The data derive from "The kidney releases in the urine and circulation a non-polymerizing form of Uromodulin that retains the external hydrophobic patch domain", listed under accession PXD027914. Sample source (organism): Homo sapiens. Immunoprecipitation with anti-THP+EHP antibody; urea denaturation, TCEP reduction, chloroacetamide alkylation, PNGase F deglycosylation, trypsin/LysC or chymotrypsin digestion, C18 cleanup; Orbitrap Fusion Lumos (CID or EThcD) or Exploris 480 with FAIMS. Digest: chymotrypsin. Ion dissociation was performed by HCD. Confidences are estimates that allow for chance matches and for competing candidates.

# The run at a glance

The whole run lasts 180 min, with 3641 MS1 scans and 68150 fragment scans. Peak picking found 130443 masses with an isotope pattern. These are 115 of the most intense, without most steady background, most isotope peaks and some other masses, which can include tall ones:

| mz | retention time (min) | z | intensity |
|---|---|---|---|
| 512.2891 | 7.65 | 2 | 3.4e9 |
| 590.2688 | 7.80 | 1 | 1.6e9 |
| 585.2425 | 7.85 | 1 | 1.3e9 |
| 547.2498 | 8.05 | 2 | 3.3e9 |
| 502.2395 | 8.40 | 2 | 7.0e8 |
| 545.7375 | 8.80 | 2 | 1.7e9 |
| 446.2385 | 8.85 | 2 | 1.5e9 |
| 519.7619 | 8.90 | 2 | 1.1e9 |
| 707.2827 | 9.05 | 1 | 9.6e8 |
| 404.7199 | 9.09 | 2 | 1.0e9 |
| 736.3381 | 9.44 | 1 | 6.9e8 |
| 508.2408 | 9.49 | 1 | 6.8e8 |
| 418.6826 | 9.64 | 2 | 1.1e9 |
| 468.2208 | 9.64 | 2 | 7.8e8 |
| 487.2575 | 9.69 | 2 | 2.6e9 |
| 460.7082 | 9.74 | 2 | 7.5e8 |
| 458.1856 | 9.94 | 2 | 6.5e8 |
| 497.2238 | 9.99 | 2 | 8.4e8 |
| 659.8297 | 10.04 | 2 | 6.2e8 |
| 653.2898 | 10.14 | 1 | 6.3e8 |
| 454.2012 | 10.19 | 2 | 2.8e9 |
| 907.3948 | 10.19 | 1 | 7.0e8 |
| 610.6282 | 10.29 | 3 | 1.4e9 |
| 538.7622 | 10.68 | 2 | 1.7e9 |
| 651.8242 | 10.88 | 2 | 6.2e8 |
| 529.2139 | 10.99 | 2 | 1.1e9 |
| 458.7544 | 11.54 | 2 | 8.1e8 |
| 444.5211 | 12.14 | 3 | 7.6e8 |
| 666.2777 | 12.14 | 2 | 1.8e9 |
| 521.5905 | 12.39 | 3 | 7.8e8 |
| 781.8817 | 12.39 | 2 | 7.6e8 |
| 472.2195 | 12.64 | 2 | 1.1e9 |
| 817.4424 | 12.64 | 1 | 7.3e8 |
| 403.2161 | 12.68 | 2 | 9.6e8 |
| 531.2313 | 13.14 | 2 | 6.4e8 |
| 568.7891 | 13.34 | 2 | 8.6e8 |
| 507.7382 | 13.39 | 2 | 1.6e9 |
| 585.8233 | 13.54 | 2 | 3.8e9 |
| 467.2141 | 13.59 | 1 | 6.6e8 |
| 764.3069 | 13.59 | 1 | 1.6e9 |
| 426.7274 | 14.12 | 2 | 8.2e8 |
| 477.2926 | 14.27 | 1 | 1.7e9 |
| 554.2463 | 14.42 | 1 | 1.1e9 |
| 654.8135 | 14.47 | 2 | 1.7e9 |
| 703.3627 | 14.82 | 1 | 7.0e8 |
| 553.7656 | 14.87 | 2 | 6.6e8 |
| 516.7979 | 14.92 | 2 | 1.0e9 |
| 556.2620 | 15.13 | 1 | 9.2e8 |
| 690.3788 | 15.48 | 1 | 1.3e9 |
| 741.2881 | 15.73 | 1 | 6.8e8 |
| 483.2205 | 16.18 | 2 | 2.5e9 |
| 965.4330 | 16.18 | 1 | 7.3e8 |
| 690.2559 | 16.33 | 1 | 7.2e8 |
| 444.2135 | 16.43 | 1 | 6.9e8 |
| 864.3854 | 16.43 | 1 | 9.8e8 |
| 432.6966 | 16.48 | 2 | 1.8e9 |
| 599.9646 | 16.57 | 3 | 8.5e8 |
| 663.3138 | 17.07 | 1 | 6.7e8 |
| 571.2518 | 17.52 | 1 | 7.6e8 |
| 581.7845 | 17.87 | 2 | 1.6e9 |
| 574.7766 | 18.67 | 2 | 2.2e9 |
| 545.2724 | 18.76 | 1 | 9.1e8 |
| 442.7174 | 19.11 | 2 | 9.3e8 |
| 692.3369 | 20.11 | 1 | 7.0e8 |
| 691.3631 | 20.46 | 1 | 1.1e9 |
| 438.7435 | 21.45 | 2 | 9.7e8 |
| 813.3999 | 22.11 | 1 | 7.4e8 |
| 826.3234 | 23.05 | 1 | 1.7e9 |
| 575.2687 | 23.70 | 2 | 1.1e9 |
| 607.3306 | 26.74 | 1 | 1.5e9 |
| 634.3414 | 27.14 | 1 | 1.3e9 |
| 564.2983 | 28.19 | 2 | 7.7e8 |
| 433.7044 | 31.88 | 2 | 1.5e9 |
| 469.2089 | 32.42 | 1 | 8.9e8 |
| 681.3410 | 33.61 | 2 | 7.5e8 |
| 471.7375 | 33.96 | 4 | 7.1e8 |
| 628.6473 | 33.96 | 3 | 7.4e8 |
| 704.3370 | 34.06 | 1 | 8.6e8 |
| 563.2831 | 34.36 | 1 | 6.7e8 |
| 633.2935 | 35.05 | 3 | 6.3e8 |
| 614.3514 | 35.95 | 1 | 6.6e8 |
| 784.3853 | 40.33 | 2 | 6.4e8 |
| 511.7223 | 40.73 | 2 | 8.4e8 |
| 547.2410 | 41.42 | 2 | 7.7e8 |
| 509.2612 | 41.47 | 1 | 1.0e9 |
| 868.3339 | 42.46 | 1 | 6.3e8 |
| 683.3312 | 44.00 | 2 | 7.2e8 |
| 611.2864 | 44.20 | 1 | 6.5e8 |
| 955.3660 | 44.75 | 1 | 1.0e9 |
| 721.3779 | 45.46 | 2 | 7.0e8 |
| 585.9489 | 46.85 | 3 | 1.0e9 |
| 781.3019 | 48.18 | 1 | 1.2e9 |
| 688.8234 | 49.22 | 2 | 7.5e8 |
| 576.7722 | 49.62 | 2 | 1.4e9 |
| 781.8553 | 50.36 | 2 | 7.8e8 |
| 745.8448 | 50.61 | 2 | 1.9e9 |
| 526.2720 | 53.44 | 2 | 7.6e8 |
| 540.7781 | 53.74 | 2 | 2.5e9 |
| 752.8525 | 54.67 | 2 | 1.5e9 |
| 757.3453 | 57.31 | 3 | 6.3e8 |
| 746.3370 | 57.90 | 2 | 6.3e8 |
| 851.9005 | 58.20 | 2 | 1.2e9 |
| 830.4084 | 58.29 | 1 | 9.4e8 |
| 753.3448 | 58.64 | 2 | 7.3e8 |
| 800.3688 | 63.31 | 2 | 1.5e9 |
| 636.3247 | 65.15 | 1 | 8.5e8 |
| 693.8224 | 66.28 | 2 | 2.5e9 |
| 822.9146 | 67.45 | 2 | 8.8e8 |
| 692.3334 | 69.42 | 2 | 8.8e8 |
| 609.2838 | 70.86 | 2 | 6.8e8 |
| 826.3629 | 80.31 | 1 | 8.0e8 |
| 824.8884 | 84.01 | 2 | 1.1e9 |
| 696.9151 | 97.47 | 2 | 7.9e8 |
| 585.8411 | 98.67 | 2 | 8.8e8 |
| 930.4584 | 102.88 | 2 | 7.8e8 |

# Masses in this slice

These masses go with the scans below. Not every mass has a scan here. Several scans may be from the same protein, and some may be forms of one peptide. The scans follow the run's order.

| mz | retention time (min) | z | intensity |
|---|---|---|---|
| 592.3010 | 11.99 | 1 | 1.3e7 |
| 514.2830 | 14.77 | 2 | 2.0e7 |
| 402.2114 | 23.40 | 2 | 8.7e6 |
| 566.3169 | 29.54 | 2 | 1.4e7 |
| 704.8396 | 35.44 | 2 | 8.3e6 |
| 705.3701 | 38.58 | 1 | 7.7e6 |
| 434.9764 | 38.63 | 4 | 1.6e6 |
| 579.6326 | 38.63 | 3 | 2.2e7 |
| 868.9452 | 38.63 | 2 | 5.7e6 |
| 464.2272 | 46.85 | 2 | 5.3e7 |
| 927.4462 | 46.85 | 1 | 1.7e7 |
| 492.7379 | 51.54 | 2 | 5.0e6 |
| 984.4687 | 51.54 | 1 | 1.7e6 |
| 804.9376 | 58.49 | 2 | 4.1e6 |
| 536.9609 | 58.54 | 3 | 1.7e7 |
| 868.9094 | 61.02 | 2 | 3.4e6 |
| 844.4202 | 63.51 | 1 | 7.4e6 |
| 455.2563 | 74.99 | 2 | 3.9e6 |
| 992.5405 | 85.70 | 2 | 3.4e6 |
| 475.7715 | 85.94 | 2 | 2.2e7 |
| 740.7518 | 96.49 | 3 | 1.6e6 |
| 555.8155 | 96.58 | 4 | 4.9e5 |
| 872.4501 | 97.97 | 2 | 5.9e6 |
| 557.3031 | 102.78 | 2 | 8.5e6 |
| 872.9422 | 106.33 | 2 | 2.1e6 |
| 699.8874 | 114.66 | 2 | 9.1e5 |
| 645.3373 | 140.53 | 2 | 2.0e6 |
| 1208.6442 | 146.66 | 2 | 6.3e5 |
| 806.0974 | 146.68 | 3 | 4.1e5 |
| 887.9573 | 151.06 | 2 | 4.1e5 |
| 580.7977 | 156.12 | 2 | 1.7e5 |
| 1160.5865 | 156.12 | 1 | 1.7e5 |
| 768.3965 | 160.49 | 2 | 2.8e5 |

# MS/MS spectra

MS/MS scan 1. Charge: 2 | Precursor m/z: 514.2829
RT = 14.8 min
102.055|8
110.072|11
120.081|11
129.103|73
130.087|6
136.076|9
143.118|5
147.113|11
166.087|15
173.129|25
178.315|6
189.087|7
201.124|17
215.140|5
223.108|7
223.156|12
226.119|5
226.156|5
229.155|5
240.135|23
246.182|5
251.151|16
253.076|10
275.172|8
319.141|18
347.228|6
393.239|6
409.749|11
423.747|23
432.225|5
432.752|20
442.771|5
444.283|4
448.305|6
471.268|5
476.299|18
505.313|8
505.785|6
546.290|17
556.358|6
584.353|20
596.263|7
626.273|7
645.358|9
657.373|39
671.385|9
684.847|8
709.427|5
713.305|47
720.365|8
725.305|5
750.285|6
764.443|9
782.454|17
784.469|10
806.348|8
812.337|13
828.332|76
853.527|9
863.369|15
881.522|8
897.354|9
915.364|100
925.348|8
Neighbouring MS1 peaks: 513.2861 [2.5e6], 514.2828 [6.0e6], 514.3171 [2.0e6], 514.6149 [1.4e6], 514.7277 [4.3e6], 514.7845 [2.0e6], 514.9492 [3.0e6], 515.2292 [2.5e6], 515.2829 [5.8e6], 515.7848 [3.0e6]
Likeliest peptide: (ac)-AEKPKLHY (probable, 90%)
Protein: Glutathione S-transferase A1 (GSTA1, P08263) (or a close relative)
Fragment matches:
102.055: Imm-E
110.072: Imm-H
136.076: Imm-Y
319.141: y(2)
393.239: y(6) 2+
423.747: b(7) 2+
432.225: y(3)
657.373: y(5)
709.427: b(6)
Probably co-isolated: LSDSRC(cam)SGF, 2+, precursor 514.73. Ions: y(1) 166.087, b(2) 201.124, y(2) 223.108, y(5) 626.273, y(6) 713.305, b(7) 806.348, y(7) 828.332, b(8) 863.369, y(8) 915.364

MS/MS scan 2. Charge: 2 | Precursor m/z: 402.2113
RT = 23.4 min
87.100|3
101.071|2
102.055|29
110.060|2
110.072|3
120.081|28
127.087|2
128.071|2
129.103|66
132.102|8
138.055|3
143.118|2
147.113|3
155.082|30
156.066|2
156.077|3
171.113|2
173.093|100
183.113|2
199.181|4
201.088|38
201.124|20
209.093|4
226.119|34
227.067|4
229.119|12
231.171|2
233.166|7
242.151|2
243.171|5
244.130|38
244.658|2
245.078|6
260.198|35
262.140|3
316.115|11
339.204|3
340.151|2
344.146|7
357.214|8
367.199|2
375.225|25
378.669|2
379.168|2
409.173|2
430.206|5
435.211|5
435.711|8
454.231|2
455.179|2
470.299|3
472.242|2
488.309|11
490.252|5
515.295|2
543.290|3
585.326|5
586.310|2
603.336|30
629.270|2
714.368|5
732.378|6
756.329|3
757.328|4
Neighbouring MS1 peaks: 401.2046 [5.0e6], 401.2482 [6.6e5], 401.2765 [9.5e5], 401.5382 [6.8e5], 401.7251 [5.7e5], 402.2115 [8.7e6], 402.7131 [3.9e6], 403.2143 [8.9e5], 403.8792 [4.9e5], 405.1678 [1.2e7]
Likeliest peptide: AEDLDKL (confident, 99%)
Protein: Glutathione S-transferase A1 (GSTA1, P08263) (or a close relative)
Fragment matches:
102.055: Imm-E
132.102: y(1)
173.093: a(2)
201.088: b(2)
201.124: DL-CO internal
227.067: ED-H2O internal
229.119: DL internal
243.171: y(2)-NH3
244.130: DK internal
244.658: y(4) 2+
245.078: ED internal
260.198: y(2)
316.115: b(3)
344.146: DLD internal
357.214: y(3)-H2O
375.225: y(3)
470.299: y(4)-H2O
472.242: DLDK internal
488.309: y(4)
585.326: y(5)-H2O
586.310: y(5)-NH3
603.336: y(5)
714.368: y(6)-H2O
732.378: y(6)

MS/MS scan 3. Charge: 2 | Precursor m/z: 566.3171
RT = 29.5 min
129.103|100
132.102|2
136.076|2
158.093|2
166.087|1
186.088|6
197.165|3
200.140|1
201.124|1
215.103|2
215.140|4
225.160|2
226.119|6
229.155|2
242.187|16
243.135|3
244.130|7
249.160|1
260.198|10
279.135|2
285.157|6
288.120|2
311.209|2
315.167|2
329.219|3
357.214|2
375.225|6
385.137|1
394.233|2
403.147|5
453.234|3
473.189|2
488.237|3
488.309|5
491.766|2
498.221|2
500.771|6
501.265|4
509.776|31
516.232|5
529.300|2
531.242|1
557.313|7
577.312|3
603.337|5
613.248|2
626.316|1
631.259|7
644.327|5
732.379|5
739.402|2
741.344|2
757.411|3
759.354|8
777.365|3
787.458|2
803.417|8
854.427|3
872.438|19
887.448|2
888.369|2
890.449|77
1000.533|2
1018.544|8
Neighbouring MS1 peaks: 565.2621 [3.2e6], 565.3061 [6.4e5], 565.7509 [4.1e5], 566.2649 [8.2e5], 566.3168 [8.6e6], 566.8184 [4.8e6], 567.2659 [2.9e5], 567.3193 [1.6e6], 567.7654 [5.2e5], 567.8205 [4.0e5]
Relative to scan 2, the neutral mass is about 328.21 Da heavier. The peaks in common include that scan's y(1), y(2), y(3), y(4), y(5) and y(6). Shifted by that mass: that scan's b(2) to 529.300 (b(5) here), b(3) to 644.327 (b(6) here).
Likeliest peptide: IKSAEDLDKL (confident, 99%)
Protein: Glutathione S-transferase A1 (GSTA1, P08263) (or a close relative)
Fragment matches:
132.102: y(1)
225.160: b(2)-NH3
242.187: b(2)
244.130: DK internal
260.198: y(2)
288.120: SAE internal
311.209: b(3)-H2O
329.219: b(3)
357.214: y(3)-H2O
375.225: y(3)
403.147: SAED internal
473.189: EDLD internal
488.309: y(4)
491.766: b(9)-H2O 2+
500.771: b(9) 2+
501.265: y(9)-NH3 2+
509.776: y(9) 2+
529.300: b(5)
557.313: parent-H2O 2+
603.337: y(5)
626.316: b(6)-H2O
644.327: b(6)
732.379: y(6)
739.402: b(7)-H2O
757.411: b(7)
803.417: y(7)
854.427: b(8)-H2O
872.438: b(8)
890.449: y(8)
1000.533: b(9)
1018.544: y(9)

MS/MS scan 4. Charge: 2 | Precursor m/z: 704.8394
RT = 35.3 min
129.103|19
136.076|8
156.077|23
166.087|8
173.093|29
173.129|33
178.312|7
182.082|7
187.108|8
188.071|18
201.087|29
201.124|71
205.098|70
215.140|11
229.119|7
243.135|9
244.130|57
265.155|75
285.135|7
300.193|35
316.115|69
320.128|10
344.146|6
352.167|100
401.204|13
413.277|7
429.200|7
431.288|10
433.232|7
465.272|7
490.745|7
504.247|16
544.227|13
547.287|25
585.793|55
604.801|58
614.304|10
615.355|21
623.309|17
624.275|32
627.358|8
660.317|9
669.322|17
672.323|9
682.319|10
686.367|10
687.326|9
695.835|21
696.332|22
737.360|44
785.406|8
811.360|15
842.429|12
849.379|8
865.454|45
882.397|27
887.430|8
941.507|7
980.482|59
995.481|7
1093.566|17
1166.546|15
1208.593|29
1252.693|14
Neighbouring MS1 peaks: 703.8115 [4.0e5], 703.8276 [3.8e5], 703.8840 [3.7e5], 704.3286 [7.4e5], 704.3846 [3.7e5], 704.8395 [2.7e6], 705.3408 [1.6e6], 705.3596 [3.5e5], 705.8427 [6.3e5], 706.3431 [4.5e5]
Relative to scan 2, this peptide measures about 605.26 Da heavier. The peaks in common include that scan's b(2) and b(3). Shifted by that mass, divided by the ion's charge: scan 2's y(1) to 737.360 (y(6) here), y(2) to 865.454 (y(7) here), y(3) to 980.482 (y(8) here), y(4) to 1093.566 (y(9) here), y(4) 2+ to 547.287 (y(9) 2+ here).
Likeliest peptide: AEDLDKLRNDGY (confident, 99%)
Protein: Glutathione S-transferase A1 (GSTA1, P08263) (or a close relative)
Fragment matches:
136.076: Imm-Y
173.093: a(2)
182.082: y(1)
201.087: b(2)
201.124: DL-CO internal
229.119: DL internal
244.130: DK internal
316.115: b(3)
344.146: DLD internal
401.204: a(4)
429.200: b(4)
433.232: y(7) 2+
490.745: y(8) 2+
544.227: b(5)
547.287: y(9) 2+
585.793: b(10) 2+
604.801: y(10) 2+
614.304: b(11) 2+
624.275: y(5)
660.317: y(11)-H2O 2+
669.322: y(11) 2+
672.323: b(6)
695.835: parent-H2O 2+
696.332: parent-NH3 2+
737.360: y(6)
785.406: b(7)
865.454: y(7)
941.507: b(8)
980.482: y(8)
1093.566: y(9)
1208.593: y(10)

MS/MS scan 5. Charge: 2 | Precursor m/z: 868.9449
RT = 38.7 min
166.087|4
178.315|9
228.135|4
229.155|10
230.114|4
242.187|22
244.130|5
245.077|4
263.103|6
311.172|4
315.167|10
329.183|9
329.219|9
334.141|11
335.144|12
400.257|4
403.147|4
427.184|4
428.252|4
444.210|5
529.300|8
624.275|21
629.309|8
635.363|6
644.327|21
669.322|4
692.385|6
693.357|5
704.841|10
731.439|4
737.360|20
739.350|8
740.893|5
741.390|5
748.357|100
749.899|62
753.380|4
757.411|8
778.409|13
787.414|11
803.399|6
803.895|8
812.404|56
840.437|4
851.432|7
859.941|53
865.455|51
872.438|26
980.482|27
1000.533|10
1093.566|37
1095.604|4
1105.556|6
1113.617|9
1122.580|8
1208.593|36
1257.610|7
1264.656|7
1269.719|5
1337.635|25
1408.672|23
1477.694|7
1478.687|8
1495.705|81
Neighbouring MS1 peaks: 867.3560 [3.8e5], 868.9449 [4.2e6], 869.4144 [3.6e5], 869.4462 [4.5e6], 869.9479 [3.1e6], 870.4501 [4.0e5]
Compared with scan 4, this peptide measures about 328.21 Da heavier. Recurring here: that scan's y(5), y(6), y(7), y(8), y(9), y(10) and y(11) 2+. Moved by the same mass: scan 4's b(2) to 529.300 (b(5) here), b(3) to 644.327 (b(6) here), b(4) to 757.411 (b(7) here), b(5) to 872.438 (b(8) here), b(6) to 1000.533 (b(9) here).
Likeliest peptide: IKSAEDLDKLRNDGY (confident, 99%)
Protein: Glutathione S-transferase A1 (GSTA1, P08263) (or a close relative)
Fragment matches:
242.187: b(2)
244.130: DK internal
245.077: ED internal
329.219: b(3)
400.257: b(4)
403.147: SAED internal
529.300: b(5)
624.275: y(5)
635.363: b(11) 2+
644.327: b(6)
669.322: y(11) 2+
692.385: b(12) 2+
704.841: y(12) 2+
737.360: y(6)
739.350: y(13)-H2O 2+
740.893: b(13)-H2O 2+
741.390: b(13)-NH3 2+
748.357: y(13) 2+
749.899: b(13) 2+
757.411: b(7)
778.409: b(14) 2+
803.399: y(14)-H2O 2+
803.895: y(14)-NH3 2+
812.404: y(14) 2+
859.941: parent-H2O 2+
865.455: y(7)
872.438: b(8)
980.482: y(8)
1000.533: b(9)
1093.566: y(9)
1095.604: b(10)-H2O
1113.617: b(10)
1208.593: y(10)
1269.719: b(11)
1337.635: y(11)
1408.672: y(12)
1477.694: y(13)-H2O
1478.687: y(13)-NH3
1495.705: y(13)

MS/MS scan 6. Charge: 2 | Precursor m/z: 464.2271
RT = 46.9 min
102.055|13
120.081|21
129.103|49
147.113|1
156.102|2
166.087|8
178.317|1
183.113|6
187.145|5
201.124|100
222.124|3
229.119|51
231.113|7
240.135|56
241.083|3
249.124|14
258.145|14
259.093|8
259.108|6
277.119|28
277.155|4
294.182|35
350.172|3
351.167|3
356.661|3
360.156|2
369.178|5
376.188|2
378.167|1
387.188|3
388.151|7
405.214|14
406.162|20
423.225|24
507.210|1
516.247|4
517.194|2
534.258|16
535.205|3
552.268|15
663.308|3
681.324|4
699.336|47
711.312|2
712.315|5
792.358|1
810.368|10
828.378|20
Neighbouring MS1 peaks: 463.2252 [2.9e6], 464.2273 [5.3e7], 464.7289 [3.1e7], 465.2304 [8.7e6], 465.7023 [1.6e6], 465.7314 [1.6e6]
Likeliest peptide: VEFEEKF (confident, 99%)
Protein: Glutathione S-transferase A1 (GSTA1, P08263) (or a close relative)
Fragment matches:
102.055: Imm-E
120.081: Imm-F
166.087: y(1)
201.124: a(2)
229.119: b(2)
240.135: EK-H2O internal
241.083: EE-H2O internal
249.124: EF-CO internal
258.145: EK internal
259.093: EE internal
259.108: EF-H2O internal
277.119: EF internal
277.155: y(2)-NH3
294.182: y(2)
350.172: y(5) 2+
369.178: EEK-H2O internal
376.188: b(3)
387.188: EEK internal
388.151: EFE-H2O internal
405.214: y(3)-H2O
406.162: EFE internal
423.225: y(3)
534.258: y(4)-H2O
535.205: EFEE internal
552.268: y(4)
681.324: y(5)-H2O
699.336: y(5)
810.368: y(6)-H2O
828.378: y(6)

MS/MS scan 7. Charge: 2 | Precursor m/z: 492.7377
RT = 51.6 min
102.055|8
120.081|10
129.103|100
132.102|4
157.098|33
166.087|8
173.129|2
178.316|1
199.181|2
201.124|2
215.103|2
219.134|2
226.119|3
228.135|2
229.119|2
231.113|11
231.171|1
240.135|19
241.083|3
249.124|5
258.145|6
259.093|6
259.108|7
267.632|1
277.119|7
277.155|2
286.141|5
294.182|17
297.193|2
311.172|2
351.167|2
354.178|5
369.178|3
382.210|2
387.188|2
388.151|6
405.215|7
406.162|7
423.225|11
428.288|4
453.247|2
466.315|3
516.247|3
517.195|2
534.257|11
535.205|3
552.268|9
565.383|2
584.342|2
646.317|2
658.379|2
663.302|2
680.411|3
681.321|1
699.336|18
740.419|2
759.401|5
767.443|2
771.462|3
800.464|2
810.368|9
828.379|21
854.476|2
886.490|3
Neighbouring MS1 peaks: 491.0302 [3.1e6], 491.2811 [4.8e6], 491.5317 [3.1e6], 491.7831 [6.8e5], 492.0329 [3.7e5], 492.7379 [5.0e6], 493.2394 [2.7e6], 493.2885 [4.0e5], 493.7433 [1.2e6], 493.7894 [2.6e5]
Against scan 6, the neutral mass is about 57.02 Da heavier. The peaks in common include scan 6's y(1), y(2), y(3), y(4), y(5) and y(6). Moved by the same mass: that scan's b(2) to 286.141 (b(3) here).
Likeliest peptide: GVEFEEKF (confident, 99%)
Protein: Glutathione S-transferase A1 (GSTA1, P08263) (or a close relative)
Fragment matches:
102.055: Imm-E
120.081: Imm-F
129.103: a(2)
157.098: b(2)
166.087: y(1)
201.124: VE-CO internal
229.119: VE internal
241.083: EE-H2O internal
249.124: EF-CO internal
258.145: a(3)
259.093: EE internal
259.108: EF-H2O internal
267.632: y(4)-H2O 2+
277.119: EF internal
277.155: y(2)-NH3
286.141: b(3)
294.182: y(2)
369.178: EEK-H2O internal
387.188: EEK internal
388.151: EFE-H2O internal
405.215: y(3)-H2O
406.162: EFE internal
423.225: y(3)
534.257: y(4)-H2O
535.205: EFEE internal
552.268: y(4)
681.321: y(5)-H2O
699.336: y(5)
810.368: y(6)-H2O
828.379: y(6)

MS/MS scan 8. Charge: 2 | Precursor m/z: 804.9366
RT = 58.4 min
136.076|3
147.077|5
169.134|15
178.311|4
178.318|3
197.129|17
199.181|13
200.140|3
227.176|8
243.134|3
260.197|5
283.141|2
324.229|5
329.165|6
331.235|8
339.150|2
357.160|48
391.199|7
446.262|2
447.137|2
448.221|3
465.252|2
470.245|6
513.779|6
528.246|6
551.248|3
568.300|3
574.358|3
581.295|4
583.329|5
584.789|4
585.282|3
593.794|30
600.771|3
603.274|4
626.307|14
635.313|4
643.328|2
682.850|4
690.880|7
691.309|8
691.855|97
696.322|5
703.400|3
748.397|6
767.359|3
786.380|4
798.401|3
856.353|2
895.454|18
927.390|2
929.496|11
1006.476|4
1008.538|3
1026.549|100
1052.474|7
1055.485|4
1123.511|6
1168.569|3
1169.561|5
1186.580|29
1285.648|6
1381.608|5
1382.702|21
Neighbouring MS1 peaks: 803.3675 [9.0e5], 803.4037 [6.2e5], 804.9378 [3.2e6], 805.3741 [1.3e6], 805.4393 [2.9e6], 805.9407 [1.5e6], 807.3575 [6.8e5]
Likeliest peptide: LLPVC(cam)PPEEKDAKL (confident, 99%)
Protein: Glutathione S-transferase A1 (GSTA1, P08263)
Fragment matches:
169.134: PV-CO internal
197.129: PV internal
199.181: a(2)
200.140: AK internal
227.176: b(2)
260.197: y(2)
324.229: b(3)
331.235: y(3)
357.160: PVC(cam) internal
446.262: y(4)
465.252: y(8) 2+
470.245: LPVC(cam) internal
513.779: y(9) 2+
574.358: y(5)
581.295: PPEEK internal
583.329: b(5)
584.789: y(10)-H2O 2+
585.282: y(10)-NH3 2+
593.794: y(10) 2+
643.328: y(11) 2+
682.850: y(12)-H2O 2+
691.855: y(12) 2+
696.322: PPEEKD internal
703.400: y(6)
748.397: y(13) 2+
929.496: y(8)
1008.538: y(9)-H2O
1026.549: y(9)
1168.569: y(10)-H2O
1169.561: y(10)-NH3
1186.580: y(10)
1285.648: y(11)
1382.702: y(12)

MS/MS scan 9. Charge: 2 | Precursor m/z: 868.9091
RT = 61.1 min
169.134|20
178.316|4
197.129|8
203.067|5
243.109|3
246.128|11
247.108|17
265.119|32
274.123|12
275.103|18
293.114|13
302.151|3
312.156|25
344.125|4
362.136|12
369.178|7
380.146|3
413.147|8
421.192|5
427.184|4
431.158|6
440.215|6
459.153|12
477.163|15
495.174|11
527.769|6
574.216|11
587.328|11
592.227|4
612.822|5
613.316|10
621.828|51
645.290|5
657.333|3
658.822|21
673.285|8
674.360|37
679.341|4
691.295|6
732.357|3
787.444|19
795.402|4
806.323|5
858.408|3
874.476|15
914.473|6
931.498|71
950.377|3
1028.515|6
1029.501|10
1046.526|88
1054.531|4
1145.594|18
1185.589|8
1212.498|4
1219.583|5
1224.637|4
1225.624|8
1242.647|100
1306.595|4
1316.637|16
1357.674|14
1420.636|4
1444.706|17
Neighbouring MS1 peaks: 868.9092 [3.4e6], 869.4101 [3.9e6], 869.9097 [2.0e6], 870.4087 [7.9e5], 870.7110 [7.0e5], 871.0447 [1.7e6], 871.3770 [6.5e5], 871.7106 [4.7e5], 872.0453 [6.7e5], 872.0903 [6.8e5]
Likeliest peptide: EYSDPVDGSISRNQGL (confident, 99%)
Protein: Phosphoglucomutase-1 (PGM1, P36871)
Fragment matches:
169.134: PV-CO internal
197.129: PV internal
203.067: SD internal
243.109: NQ internal
265.119: a(2)
275.103: b(2)-H2O
293.114: b(2)
312.156: DPV internal
362.136: b(3)-H2O
369.178: PVDG internal
380.146: b(3)
427.184: DPVD internal
477.163: b(4)-H2O
495.174: b(4)
574.216: b(5)-H2O
587.328: y(5)
592.227: b(5)
612.822: y(12)-H2O 2+
613.316: y(12)-NH3 2+
621.828: y(12) 2+
645.290: b(12)-NH3 2+
657.333: y(6)-NH3
673.285: b(6)-H2O
674.360: y(6)
679.341: y(13) 2+
691.295: b(6)
787.444: y(7)
806.323: b(7)
874.476: y(8)
914.473: y(9)-NH3
931.498: y(9)
950.377: b(9)
1028.515: y(10)-H2O
1029.501: y(10)-NH3
1046.526: y(10)
1145.594: y(11)
1224.637: y(12)-H2O
1225.624: y(12)-NH3
1242.647: y(12)
1306.595: b(12)
1357.674: y(13)
1420.636: b(13)
1444.706: y(14)

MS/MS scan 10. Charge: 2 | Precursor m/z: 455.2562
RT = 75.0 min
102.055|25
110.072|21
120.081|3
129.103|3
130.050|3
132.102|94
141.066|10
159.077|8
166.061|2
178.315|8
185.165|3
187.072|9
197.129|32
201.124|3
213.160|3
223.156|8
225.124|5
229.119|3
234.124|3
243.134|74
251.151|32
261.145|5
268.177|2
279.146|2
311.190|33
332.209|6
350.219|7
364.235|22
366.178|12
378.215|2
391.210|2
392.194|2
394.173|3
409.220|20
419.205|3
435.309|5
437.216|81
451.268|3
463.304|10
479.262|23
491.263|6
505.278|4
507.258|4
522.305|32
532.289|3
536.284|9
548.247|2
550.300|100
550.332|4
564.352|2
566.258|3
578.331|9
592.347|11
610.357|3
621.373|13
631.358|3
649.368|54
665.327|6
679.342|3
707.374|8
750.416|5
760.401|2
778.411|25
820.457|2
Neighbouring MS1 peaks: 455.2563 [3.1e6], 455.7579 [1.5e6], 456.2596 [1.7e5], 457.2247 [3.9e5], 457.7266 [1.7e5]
Likeliest peptide: ADIHLVEL (confident, 99%)
Protein: Glutathione S-transferase A1 (GSTA1, P08263) (or a close relative)
Fragment matches:
102.055: Imm-E
110.072: Imm-H
132.102: y(1)
159.077: a(2)
185.165: LV-CO internal
187.072: b(2)
201.124: DI-CO internal
213.160: LV internal
223.156: IH-CO internal
229.119: DI internal
243.134: y(2)-H2O
251.151: IH internal
261.145: y(2)
350.219: HLV internal
364.235: IHL internal
366.178: DIH internal
409.220: a(4)
419.205: b(4)-H2O
437.216: b(4)
463.304: IHLV internal
479.262: DIHL internal
522.305: a(5)
532.289: b(5)-H2O
550.300: b(5)
592.347: y(5)-H2O
610.357: y(5)
621.373: a(6)
631.358: b(6)-H2O
649.368: b(6)
750.416: a(7)
760.401: b(7)-H2O
778.411: b(7)
820.457: y(7)-H2O

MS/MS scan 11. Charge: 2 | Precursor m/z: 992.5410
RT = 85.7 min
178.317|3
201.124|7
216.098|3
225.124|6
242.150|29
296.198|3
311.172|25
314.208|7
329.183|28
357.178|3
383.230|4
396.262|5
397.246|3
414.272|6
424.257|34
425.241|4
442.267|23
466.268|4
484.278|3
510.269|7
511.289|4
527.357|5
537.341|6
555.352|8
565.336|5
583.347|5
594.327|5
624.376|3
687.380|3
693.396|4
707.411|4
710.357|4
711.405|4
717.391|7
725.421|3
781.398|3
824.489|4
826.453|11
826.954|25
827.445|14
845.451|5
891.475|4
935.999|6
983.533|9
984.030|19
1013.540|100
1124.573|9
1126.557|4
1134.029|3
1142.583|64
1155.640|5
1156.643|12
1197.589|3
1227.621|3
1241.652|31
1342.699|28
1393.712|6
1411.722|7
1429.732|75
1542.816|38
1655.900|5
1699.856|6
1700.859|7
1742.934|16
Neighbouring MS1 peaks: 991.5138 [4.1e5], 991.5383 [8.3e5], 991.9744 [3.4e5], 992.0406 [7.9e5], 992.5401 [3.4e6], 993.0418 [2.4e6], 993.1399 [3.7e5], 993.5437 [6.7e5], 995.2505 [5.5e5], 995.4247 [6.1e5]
Likeliest peptide: IQSIISTVEPAQRQEATL (confident, 98%)
Protein: Phosphoglucomutase-1 (PGM1, P36871)
Fragment matches:
201.124: SI internal
216.098: QS internal
225.124: b(2)-NH3
242.150: b(2)
296.198: SII-H2O internal
311.172: b(3)-H2O
314.208: SII internal
329.183: b(3)
414.272: a(4)
424.257: b(4)-H2O
425.241: b(4)-NH3
442.267: b(4)
527.357: a(5)
537.341: b(5)-H2O
555.352: b(5)
624.376: b(6)-H2O
710.357: PAQRQE internal
717.391: y(6)
725.421: b(7)-H2O
824.489: b(8)-H2O
827.445: y(7)-H2O
845.451: y(7)
935.999: y(17) 2+
983.533: parent-H2O 2+
984.030: parent-NH3 2+
1013.540: y(9)
1124.573: y(10)-H2O
1142.583: y(10)
1241.652: y(11)
1342.699: y(12)
1411.722: y(13)-H2O
1429.732: y(13)
1542.816: y(14)
1655.900: y(15)
1742.934: y(16)

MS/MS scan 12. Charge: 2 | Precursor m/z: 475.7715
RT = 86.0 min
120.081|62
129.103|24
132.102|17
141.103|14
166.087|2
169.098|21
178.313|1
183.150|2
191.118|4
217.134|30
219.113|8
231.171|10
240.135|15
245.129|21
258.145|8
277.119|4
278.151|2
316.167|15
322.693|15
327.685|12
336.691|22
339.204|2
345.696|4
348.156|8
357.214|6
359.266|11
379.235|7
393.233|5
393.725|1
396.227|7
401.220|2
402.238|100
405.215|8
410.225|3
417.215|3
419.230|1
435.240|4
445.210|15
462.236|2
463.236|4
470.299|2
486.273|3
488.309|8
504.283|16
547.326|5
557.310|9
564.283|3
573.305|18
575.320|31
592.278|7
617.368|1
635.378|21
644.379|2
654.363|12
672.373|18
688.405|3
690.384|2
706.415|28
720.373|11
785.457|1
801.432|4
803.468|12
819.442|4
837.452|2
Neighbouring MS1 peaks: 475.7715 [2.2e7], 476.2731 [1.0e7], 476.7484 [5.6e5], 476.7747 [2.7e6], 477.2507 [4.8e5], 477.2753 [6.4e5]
Likeliest peptide: FPAFEKVL (confident, 99%)
Protein: Glutathione S-transferase A1 (GSTA1, P08263) (or a close relative)
Fragment matches:
120.081: Imm-F
132.102: y(1)
141.103: PA-CO internal
169.098: PA internal
191.118: AF-CO internal
217.134: a(2)
219.113: AF internal
231.171: y(2)
240.135: EK-H2O internal
245.129: b(2)
258.145: EK internal
277.119: FE internal
316.167: b(3)
339.204: EKV-H2O internal
348.156: AFE internal
357.214: EKV internal
359.266: y(3)
393.233: y(7)-H2O 2+
393.725: y(7)-NH3 2+
401.220: b(7)-H2O 2+
402.238: y(7) 2+
405.215: FEK internal
410.225: b(7) 2+
435.240: a(4)
445.210: PAFE internal
463.236: b(4)
470.299: y(4)-H2O
488.309: y(4)
504.283: FEKV internal
564.283: a(5)
573.305: PAFEK internal
592.278: b(5)
617.368: y(5)-H2O
635.378: y(5)
672.373: PAFEKV internal
688.405: y(6)-H2O
706.415: y(6)
720.373: b(6)
785.457: y(7)-H2O
801.432: b(7)-H2O
803.468: y(7)
819.442: b(7)

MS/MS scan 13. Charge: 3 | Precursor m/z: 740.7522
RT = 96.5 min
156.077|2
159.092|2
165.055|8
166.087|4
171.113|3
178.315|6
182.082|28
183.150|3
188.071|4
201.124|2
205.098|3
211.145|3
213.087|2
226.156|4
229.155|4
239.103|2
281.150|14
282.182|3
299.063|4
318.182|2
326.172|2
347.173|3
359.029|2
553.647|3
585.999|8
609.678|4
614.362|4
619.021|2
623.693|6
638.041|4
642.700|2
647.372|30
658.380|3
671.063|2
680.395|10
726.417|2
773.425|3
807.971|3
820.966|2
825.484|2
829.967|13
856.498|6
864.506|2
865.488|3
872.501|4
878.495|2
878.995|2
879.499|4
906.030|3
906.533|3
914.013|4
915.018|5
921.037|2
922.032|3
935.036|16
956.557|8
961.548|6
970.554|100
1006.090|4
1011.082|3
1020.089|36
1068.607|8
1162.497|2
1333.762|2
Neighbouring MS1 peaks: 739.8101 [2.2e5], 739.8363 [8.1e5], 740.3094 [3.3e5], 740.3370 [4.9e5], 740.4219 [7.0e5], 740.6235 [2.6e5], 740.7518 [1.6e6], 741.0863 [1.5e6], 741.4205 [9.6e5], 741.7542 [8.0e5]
Likeliest peptide: LDIVREVKDKHPDLPLAVY (confident, 99%)
Protein: Delta-aminolevulinic acid dehydratase (ALAD, P13716)
Fragment matches:
171.113: AV internal
182.082: y(1)
183.150: LP-CO internal
201.124: a(2)
211.145: LP internal
213.087: PD internal
281.150: y(2)
282.182: PLA internal
326.172: PDL internal
658.380: b(11)-H2O 2+
726.417: b(6)
773.425: b(13) 2+
820.966: b(14)-H2O 2+
825.484: b(7)
829.967: b(14) 2+
878.495: b(15) 2+
878.995: b(15) 2+ isotope
879.499: b(15) 2+ 2nd isotope
935.036: b(16) 2+
961.548: b(17)-H2O 2+
970.554: b(17) 2+
1011.082: b(18)-H2O 2+
1020.089: b(18) 2+
1068.607: b(9)
1333.762: b(11)

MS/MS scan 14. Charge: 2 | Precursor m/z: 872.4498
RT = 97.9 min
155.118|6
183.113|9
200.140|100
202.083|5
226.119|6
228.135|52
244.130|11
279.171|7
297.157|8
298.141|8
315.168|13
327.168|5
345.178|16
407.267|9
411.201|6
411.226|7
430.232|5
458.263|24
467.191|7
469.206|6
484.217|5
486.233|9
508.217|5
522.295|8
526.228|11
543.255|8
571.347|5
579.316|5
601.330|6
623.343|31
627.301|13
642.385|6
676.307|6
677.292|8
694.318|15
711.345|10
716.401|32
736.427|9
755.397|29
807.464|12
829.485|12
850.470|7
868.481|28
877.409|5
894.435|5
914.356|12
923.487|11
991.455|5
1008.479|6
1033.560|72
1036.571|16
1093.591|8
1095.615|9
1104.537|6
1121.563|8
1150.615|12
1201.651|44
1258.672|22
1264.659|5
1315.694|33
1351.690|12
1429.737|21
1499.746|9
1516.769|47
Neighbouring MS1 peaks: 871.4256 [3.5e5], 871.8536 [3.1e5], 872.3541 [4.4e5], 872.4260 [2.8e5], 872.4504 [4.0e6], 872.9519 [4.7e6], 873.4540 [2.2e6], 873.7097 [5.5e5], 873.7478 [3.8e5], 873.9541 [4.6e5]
Likeliest peptide: NISNGGPAPEAITDKIF (confident, 99%)
Protein: Phosphoglucomutase-1 (PGM1, P36871)
Fragment matches:
200.140: a(2)
202.083: SN internal
226.119: GPA internal
228.135: b(2)
244.130: DK internal
279.171: y(2)
297.157: b(3)-H2O
298.141: b(3)-NH3
315.168: b(3)
327.168: TDK-H2O internal
345.178: TDK internal
407.267: y(3)
411.201: b(4)-H2O
411.226: PEAI internal
458.263: ITDK internal
469.206: b(5)-NH3
486.233: b(5)
522.295: y(4)
526.228: b(6)-NH3
543.255: b(6)
579.316: PAPEAI internal
601.330: y(11) 2+
623.343: y(5)
627.301: PEAITD internal
694.318: b(8)-NH3
711.345: b(8)
736.427: y(6)
807.464: y(7)
991.455: b(11)-NH3
1008.479: b(11)
1033.560: y(9)
1104.537: b(12)-NH3
1121.563: b(12)
1201.651: y(11)
1258.672: y(12)
1315.694: y(13)
1429.737: y(14)
1499.746: y(15)-NH3
1516.769: y(15)

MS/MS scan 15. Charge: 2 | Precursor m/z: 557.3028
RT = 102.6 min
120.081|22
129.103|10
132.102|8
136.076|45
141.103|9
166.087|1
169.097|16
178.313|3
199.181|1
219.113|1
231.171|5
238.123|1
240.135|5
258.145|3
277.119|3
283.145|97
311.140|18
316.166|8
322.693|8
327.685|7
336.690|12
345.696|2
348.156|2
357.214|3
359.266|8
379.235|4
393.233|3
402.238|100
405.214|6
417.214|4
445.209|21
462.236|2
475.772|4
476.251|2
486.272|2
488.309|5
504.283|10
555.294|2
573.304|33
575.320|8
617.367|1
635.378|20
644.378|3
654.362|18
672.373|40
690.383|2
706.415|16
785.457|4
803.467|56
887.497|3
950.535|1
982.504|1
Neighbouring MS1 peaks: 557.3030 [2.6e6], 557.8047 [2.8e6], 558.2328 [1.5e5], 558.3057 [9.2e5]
Compared with scan 12, this peptide measures about 163.06 Da heavier. Recurring here: that scan's y(1), y(2), y(3), y(4), y(5), y(6), y(7) and y(7) 2+. Shifted by that mass: scan 12's b(7) to 982.504 (b(8) here).
Likeliest peptide: YFPAFEKVL (confident, 99%)
Protein: Glutathione S-transferase A1 (GSTA1, P08263) (or a close relative)
Fragment matches:
120.081: Imm-F
132.102: y(1)
136.076: Imm-Y
141.103: PA-CO internal
169.097: PA internal
219.113: AF internal
231.171: y(2)
240.135: EK-H2O internal
258.145: EK internal
277.119: FE internal
283.145: a(2)
311.140: b(2)
316.166: FPA internal
348.156: AFE internal
357.214: EKV internal
359.266: y(3)
393.233: y(7)-H2O 2+
402.238: y(7) 2+
405.214: FEK internal
445.209: PAFE internal
475.772: y(8) 2+
476.251: AFEK internal
488.309: y(4)
504.283: FEKV internal
573.304: PAFEK internal
617.367: y(5)-H2O
635.378: y(5)
672.373: PAFEKV internal
706.415: y(6)
785.457: y(7)-H2O
803.467: y(7)
950.535: y(8)
982.504: b(8)

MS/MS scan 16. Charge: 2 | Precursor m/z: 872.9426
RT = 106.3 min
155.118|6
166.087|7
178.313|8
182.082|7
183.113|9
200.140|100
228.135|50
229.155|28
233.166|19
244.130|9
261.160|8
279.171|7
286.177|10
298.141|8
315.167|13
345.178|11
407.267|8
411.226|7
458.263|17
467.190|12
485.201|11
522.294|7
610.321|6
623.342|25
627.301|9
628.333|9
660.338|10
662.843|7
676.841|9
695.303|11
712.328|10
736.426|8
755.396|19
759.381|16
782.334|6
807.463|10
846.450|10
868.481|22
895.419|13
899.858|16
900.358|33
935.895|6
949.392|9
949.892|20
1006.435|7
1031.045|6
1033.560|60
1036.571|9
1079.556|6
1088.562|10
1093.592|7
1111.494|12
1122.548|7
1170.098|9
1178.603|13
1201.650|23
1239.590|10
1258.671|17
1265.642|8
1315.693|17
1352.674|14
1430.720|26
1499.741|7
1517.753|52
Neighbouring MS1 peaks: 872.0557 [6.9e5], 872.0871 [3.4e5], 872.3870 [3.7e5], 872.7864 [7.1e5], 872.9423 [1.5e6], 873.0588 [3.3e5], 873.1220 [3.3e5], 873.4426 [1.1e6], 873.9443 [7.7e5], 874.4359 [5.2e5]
Relative to scan 14, the neutral mass is about 0.99 Da heavier. Recurring here: scan 14's y(4), y(5), y(6), y(7), y(9), y(11), y(12) and y(13). Shifted by that mass: scan 14's b(8) to 712.328, b(12) to 1122.548, y(14) to 1430.720, y(15) to 1517.753.
Likeliest peptide: NISN(deam)GGPAPEAITDKIF (confident, 99%)
Protein: Phosphoglucomutase-1 (PGM1, P36871)
Fragment matches:
166.087: y(1)
200.140: a(2)
228.135: b(2)
244.130: DK internal
261.160: y(2)-H2O
279.171: y(2)
286.177: AIT internal
298.141: b(3)-NH3
315.167: b(3)
345.178: TDK internal
407.267: y(3)
411.226: PEAI internal
458.263: ITDK internal
522.294: y(4)
623.342: y(5)
627.301: PEAITD internal
695.303: b(8)-NH3
712.328: b(8)
736.426: y(6)
759.381: y(15) 2+
807.463: y(7)
1033.560: y(9)
1122.548: b(12)
1201.650: y(11)
1258.671: y(12)
1315.693: y(13)
1430.720: y(14)
1499.741: y(15)-H2O
1517.753: y(15)

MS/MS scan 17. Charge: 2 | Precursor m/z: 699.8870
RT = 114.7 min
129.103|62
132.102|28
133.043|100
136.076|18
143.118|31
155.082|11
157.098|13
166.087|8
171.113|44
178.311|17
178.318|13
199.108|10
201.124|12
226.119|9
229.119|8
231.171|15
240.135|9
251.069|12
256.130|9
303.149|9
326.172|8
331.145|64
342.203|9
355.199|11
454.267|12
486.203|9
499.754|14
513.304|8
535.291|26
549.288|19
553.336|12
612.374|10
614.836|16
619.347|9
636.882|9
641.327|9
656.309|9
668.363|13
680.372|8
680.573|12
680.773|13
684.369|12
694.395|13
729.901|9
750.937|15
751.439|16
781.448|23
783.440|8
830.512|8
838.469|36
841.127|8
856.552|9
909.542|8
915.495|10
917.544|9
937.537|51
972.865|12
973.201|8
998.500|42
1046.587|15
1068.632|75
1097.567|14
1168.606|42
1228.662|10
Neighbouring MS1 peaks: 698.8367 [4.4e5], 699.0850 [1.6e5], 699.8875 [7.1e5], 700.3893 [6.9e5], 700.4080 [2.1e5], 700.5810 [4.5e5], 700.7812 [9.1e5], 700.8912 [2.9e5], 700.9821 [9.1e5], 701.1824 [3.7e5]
Likeliest peptide: AVC(cam)PDLKVDLGVL (confident, 99%)
Protein: Phosphoglucomutase-1 (PGM1, P36871)
Fragment matches:
132.102: y(1)
133.043: Imm-C(cam)
143.118: a(2)
171.113: b(2)
231.171: y(2)
303.149: a(3)
326.172: PDL internal
331.145: b(3)
454.267: PDLK internal
486.203: C(cam)PDL internal
499.754: b(9) 2+
553.336: PDLKV internal
614.836: y(11) 2+
656.309: b(6)
668.363: PDLKVD internal
856.552: y(8)
998.500: b(9)
1068.632: y(10)
1168.606: b(11)
1228.662: y(11)

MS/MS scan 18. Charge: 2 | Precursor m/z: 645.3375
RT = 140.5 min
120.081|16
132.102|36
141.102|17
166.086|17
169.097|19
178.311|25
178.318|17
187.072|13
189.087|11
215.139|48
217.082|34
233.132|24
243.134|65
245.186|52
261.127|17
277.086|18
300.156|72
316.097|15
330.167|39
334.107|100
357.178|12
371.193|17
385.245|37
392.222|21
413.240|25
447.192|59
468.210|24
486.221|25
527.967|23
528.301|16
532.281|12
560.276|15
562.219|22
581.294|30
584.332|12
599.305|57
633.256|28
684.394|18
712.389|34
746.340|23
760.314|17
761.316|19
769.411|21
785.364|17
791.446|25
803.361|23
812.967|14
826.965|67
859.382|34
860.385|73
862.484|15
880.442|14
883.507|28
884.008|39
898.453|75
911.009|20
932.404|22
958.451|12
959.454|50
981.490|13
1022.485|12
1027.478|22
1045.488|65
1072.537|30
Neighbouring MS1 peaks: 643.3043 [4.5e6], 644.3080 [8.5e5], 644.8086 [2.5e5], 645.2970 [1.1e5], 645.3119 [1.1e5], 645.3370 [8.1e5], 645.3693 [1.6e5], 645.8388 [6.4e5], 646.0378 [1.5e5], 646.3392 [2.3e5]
Likeliest peptide: IEGIADLGEM(ox)IL (confident, 99%)
Protein: Glutathione S-transferase A1 (GSTA1, P08263) (or a close relative)
Fragment matches:
132.102: y(1)
215.139: a(2)
243.134: b(2)
245.186: y(2)
300.156: b(3)
316.097: GEM(ox)-H2O internal
334.107: GEM(ox) internal
357.178: GIAD internal
371.193: EGIA internal
385.245: a(4)
392.222: y(3)
413.240: b(4)
447.192: LGEM(ox) internal
560.276: y(5)-H2O
581.294: b(6)-H2O
599.305: b(6)
684.394: a(7)
712.389: b(7)
769.411: b(8)
880.442: b(9)-H2O
898.453: b(9)
981.490: b(10)-CH4SO
1027.478: b(10)-H2O
1045.488: b(10)

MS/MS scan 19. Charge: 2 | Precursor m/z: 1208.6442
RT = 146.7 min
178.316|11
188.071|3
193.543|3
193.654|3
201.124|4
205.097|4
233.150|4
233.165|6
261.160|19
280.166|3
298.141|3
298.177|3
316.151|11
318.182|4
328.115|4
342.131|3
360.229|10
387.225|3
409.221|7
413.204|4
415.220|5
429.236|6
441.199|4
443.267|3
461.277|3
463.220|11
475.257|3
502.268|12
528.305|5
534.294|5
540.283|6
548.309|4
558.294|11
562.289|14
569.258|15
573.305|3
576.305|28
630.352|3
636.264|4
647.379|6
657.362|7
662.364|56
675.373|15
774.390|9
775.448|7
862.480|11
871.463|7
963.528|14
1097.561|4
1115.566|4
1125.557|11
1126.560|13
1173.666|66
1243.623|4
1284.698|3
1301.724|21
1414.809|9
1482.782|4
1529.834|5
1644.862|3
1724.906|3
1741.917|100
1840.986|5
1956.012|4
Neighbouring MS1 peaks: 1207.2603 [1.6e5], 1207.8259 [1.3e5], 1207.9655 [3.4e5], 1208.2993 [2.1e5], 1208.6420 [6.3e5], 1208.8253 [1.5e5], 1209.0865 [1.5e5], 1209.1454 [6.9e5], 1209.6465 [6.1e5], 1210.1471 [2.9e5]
Likeliest peptide: IFVTDVPDDIQPITSLPGVARY (confident, 99%)
Protein: Delta-aminolevulinic acid dehydratase (ALAD, P13716)
Fragment matches:
201.124: VT internal
233.165: a(2)
261.160: b(2)
280.166: SLP-H2O internal
298.141: VTD-H2O internal
298.177: SLP internal
316.151: VTD internal
328.115: PDD internal
360.229: b(3)
409.221: y(3)
413.204: TDVP internal
415.220: VTDV internal
441.199: PDDI internal
443.267: b(4)-H2O
461.277: b(4)
463.220: FVTD internal
548.309: a(5)
558.294: b(5)-H2O
569.258: PDDIQ internal
576.305: b(5)
647.379: a(6)
657.362: b(6)-H2O
662.364: y(6)
675.373: b(6)
775.448: y(7)
862.480: y(8)
871.463: y(16) 2+
963.528: y(9)
1097.561: b(10)-H2O
1115.566: b(10)
1173.666: y(11)
1243.623: b(11)
1284.698: y(12)-NH3
1301.724: y(12)
1414.809: y(13)
1529.834: y(14)
1644.862: y(15)
1741.917: y(16)
1840.986: y(17)
1956.012: y(18)

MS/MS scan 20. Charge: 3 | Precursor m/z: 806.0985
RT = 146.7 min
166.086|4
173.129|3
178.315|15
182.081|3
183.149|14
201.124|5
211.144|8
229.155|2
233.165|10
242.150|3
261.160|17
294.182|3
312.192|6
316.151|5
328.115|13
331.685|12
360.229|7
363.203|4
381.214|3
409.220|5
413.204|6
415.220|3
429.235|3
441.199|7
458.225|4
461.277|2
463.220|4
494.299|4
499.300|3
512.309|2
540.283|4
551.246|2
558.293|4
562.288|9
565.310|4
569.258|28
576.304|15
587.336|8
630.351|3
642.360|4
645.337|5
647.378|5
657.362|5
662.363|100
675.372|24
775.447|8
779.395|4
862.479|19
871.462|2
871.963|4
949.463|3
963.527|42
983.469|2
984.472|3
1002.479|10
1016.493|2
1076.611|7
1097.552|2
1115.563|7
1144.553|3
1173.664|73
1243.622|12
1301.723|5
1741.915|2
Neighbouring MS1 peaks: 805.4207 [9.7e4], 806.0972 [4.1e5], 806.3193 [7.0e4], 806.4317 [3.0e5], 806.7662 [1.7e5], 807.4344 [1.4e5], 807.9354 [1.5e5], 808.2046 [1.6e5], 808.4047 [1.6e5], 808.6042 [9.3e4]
The same neutral mass as scan 19, in a different charge state and at about the same time. Shared peaks include scan 19's y(6), y(7), y(8), y(9), y(11), y(12), y(16) and y(16) 2+.
Likeliest peptide: IFVTDVPDDIQPITSLPGVARY (confident, 99%)
Protein: Delta-aminolevulinic acid dehydratase (ALAD, P13716)
Fragment matches:
173.129: VT-CO internal
182.081: y(1)
183.149: PI-CO internal
201.124: VT internal
211.144: PI internal
233.165: a(2)
242.150: IQ internal
261.160: b(2)
294.182: PIT-H2O internal
312.192: PIT internal
316.151: VTD internal
328.115: PDD internal
331.685: y(6) 2+
360.229: b(3)
409.220: y(3)
413.204: TDVP internal
415.220: VTDV internal
441.199: PDDI internal
461.277: b(4)
463.220: FVTD internal
512.309: PITSL internal
558.293: b(5)-H2O
565.310: y(5)
569.258: PDDIQ internal
576.304: b(5)
587.336: y(11) 2+
642.360: y(12)-H2O 2+
645.337: y(6)-NH3
647.378: a(6)
657.362: b(6)-H2O
662.363: y(6)
675.372: b(6)
775.447: y(7)
862.479: y(8)
871.462: y(16) 2+
871.963: y(16) 2+ isotope
963.527: y(9)
984.472: b(9)-H2O
1002.479: b(9)
1076.611: y(10)
1097.552: b(10)-H2O
1115.563: b(10)
1173.664: y(11)
1243.622: b(11)
1301.723: y(12)
1741.915: y(16)

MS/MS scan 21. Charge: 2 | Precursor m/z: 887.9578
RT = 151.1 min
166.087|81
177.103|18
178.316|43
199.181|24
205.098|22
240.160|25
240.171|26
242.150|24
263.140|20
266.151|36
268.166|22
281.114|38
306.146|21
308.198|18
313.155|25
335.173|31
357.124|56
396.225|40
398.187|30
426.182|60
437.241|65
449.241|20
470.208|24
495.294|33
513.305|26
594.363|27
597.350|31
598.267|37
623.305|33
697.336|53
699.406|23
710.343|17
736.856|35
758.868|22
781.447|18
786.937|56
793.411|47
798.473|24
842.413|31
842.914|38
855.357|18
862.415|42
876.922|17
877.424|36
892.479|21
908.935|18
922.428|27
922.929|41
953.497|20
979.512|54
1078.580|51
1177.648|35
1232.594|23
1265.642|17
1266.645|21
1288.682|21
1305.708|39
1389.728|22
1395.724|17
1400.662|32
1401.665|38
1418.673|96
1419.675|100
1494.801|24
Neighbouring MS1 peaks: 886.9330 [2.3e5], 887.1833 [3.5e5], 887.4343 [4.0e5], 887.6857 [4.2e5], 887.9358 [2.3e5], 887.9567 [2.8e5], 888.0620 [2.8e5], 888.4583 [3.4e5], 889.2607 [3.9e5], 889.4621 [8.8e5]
Likeliest peptide: unknown

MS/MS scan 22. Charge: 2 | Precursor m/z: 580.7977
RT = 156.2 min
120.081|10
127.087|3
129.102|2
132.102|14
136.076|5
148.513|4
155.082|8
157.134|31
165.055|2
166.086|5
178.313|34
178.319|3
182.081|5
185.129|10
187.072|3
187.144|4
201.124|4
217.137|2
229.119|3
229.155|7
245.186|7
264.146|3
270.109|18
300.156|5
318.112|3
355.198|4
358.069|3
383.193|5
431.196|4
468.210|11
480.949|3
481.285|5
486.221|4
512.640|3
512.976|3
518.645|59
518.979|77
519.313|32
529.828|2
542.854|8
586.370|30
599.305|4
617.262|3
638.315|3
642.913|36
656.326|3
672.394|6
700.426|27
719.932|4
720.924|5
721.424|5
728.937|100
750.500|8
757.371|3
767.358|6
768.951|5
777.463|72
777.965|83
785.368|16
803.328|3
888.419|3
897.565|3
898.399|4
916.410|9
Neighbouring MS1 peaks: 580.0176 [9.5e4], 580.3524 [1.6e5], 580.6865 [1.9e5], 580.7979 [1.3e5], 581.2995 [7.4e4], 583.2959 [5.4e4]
Compared with scan 18, the neutral mass is about 129.08 Da lighter. The peaks in common include that scan's y(1) and y(2). Moved by the same mass: scan 18's b(10) to 916.410 (b(9) here).
Likeliest peptide: EGIADLGEMIL (probable, 90%)
Protein: Glutathione S-transferase A1 (GSTA1, P08263) (or a close relative)
Fragment matches:
132.102: y(1)
187.072: b(2)
245.186: y(2)
300.156: b(3)
468.210: b(5)-H2O
486.221: b(5)
599.305: b(6)
638.315: b(7)-H2O
656.326: b(7)
757.371: a(8)
767.358: b(8)-H2O
785.368: b(8)
888.419: a(9)
898.399: b(9)-H2O
916.410: b(9)

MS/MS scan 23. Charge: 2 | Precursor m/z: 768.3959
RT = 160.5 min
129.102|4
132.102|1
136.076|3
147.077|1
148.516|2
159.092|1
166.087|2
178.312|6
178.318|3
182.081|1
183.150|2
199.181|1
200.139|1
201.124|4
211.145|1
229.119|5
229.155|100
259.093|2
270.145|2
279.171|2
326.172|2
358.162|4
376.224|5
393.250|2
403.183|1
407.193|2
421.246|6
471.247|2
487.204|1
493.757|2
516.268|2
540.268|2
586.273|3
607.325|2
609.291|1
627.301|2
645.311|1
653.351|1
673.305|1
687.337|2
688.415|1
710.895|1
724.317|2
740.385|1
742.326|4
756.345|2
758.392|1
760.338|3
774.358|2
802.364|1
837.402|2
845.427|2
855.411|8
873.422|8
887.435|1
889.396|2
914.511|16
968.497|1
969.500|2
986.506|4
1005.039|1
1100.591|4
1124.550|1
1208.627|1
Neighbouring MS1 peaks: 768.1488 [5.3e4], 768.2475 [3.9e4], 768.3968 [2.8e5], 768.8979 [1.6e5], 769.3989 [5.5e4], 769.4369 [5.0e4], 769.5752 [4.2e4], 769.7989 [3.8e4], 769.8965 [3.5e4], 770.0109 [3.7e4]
Likeliest peptide: VEELDSSLISSFPL (confident, 99%)
Protein: Glutathione S-transferase A1 (GSTA1, P08263) (or a close relative)
Fragment matches:
132.102: y(1)
201.124: a(2)
211.145: y(2)-H2O
229.119: b(2)
229.155: y(2)
259.093: EE internal
358.162: b(3)
376.224: y(3)
403.183: LDSS internal
471.247: b(4)
487.204: EELD internal
586.273: b(5)
645.311: a(6)
673.305: b(6)
742.326: b(7)-H2O
760.338: b(7)
845.427: a(8)
855.411: b(8)-H2O
873.422: b(8)
968.497: b(9)-H2O
969.500: b(9)-H2O isotope
986.506: b(9)

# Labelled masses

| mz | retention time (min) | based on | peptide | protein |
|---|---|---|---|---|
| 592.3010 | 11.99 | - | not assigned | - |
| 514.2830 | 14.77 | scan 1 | (ac)-AEKPKLHY | GSTA1 (or a close relative) |
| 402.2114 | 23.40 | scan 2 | AEDLDKL | GSTA1 (or a close relative) |
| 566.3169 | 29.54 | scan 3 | IKSAEDLDKL | GSTA1 (or a close relative) |
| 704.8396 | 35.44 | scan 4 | AEDLDKLRNDGY | GSTA1 (or a close relative) |
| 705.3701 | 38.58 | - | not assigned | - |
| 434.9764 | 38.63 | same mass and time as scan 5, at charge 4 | IKSAEDLDKLRNDGY | GSTA1 (or a close relative) |
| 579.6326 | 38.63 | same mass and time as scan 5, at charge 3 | IKSAEDLDKLRNDGY | GSTA1 (or a close relative) |
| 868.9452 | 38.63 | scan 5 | IKSAEDLDKLRNDGY | GSTA1 (or a close relative) |
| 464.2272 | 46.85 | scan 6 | VEFEEKF | GSTA1 (or a close relative) |
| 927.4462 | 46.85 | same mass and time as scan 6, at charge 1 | VEFEEKF | GSTA1 (or a close relative) |
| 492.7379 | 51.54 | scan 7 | GVEFEEKF | GSTA1 (or a close relative) |
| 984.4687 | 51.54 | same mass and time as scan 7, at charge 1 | GVEFEEKF | GSTA1 (or a close relative) |
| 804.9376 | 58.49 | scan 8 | LLPVC(cam)PPEEKDAKL | GSTA1 |
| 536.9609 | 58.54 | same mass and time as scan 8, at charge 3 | LLPVC(cam)PPEEKDAKL | GSTA1 |
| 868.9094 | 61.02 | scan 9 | EYSDPVDGSISRNQGL | PGM1 |
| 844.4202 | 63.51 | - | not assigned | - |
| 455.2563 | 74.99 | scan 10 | ADIHLVEL | GSTA1 (or a close relative) |
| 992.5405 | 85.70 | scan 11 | IQSIISTVEPAQRQEATL | PGM1 |
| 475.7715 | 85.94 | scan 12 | FPAFEKVL | GSTA1 (or a close relative) |
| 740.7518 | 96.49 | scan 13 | LDIVREVKDKHPDLPLAVY | ALAD |
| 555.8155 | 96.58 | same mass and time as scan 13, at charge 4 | LDIVREVKDKHPDLPLAVY | ALAD |
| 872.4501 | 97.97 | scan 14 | NISNGGPAPEAITDKIF | PGM1 |
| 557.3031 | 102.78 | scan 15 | YFPAFEKVL | GSTA1 (or a close relative) |
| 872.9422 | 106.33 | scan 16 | NISN(deam)GGPAPEAITDKIF | PGM1 |
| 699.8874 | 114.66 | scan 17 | AVC(cam)PDLKVDLGVL | PGM1 |
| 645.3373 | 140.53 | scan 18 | IEGIADLGEM(ox)IL | GSTA1 (or a close relative) |
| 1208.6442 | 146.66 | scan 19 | IFVTDVPDDIQPITSLPGVARY | ALAD |
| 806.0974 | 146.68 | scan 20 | IFVTDVPDDIQPITSLPGVARY | ALAD |
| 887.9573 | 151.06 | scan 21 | not assigned | - |
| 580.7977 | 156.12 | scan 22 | EGIADLGEMIL | GSTA1 (or a close relative) |
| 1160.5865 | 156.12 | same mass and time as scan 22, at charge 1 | EGIADLGEMIL | GSTA1 (or a close relative) |
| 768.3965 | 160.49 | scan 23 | VEELDSSLISSFPL | GSTA1 (or a close relative) |

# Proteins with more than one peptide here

- Scans 1, 2, 3, 4, 5, 6, 7, 8, 10, 12, 15, 18, 22 and 23: 14 peptides of Glutathione S-transferase A1 (GSTA1, P08263). These scans cover residues 2-9, 27-49, 96-121, 132-140, 156-163 and 167-180 of its 222 residues. 13 of the peptides could also come from a close relative.
- Scans 9, 11, 14, 16 and 17: 4 peptides of Phosphoglucomutase-1 (PGM1, P36871). These scans cover residues 40-57, 132-148, 158-170 and 475-490 of its 562 residues.
- Scans 13, 19 and 20: 2 peptides of Delta-aminolevulinic acid dehydratase (ALAD, P13716). These scans cover residues 35-56 and 258-276 of its 330 residues.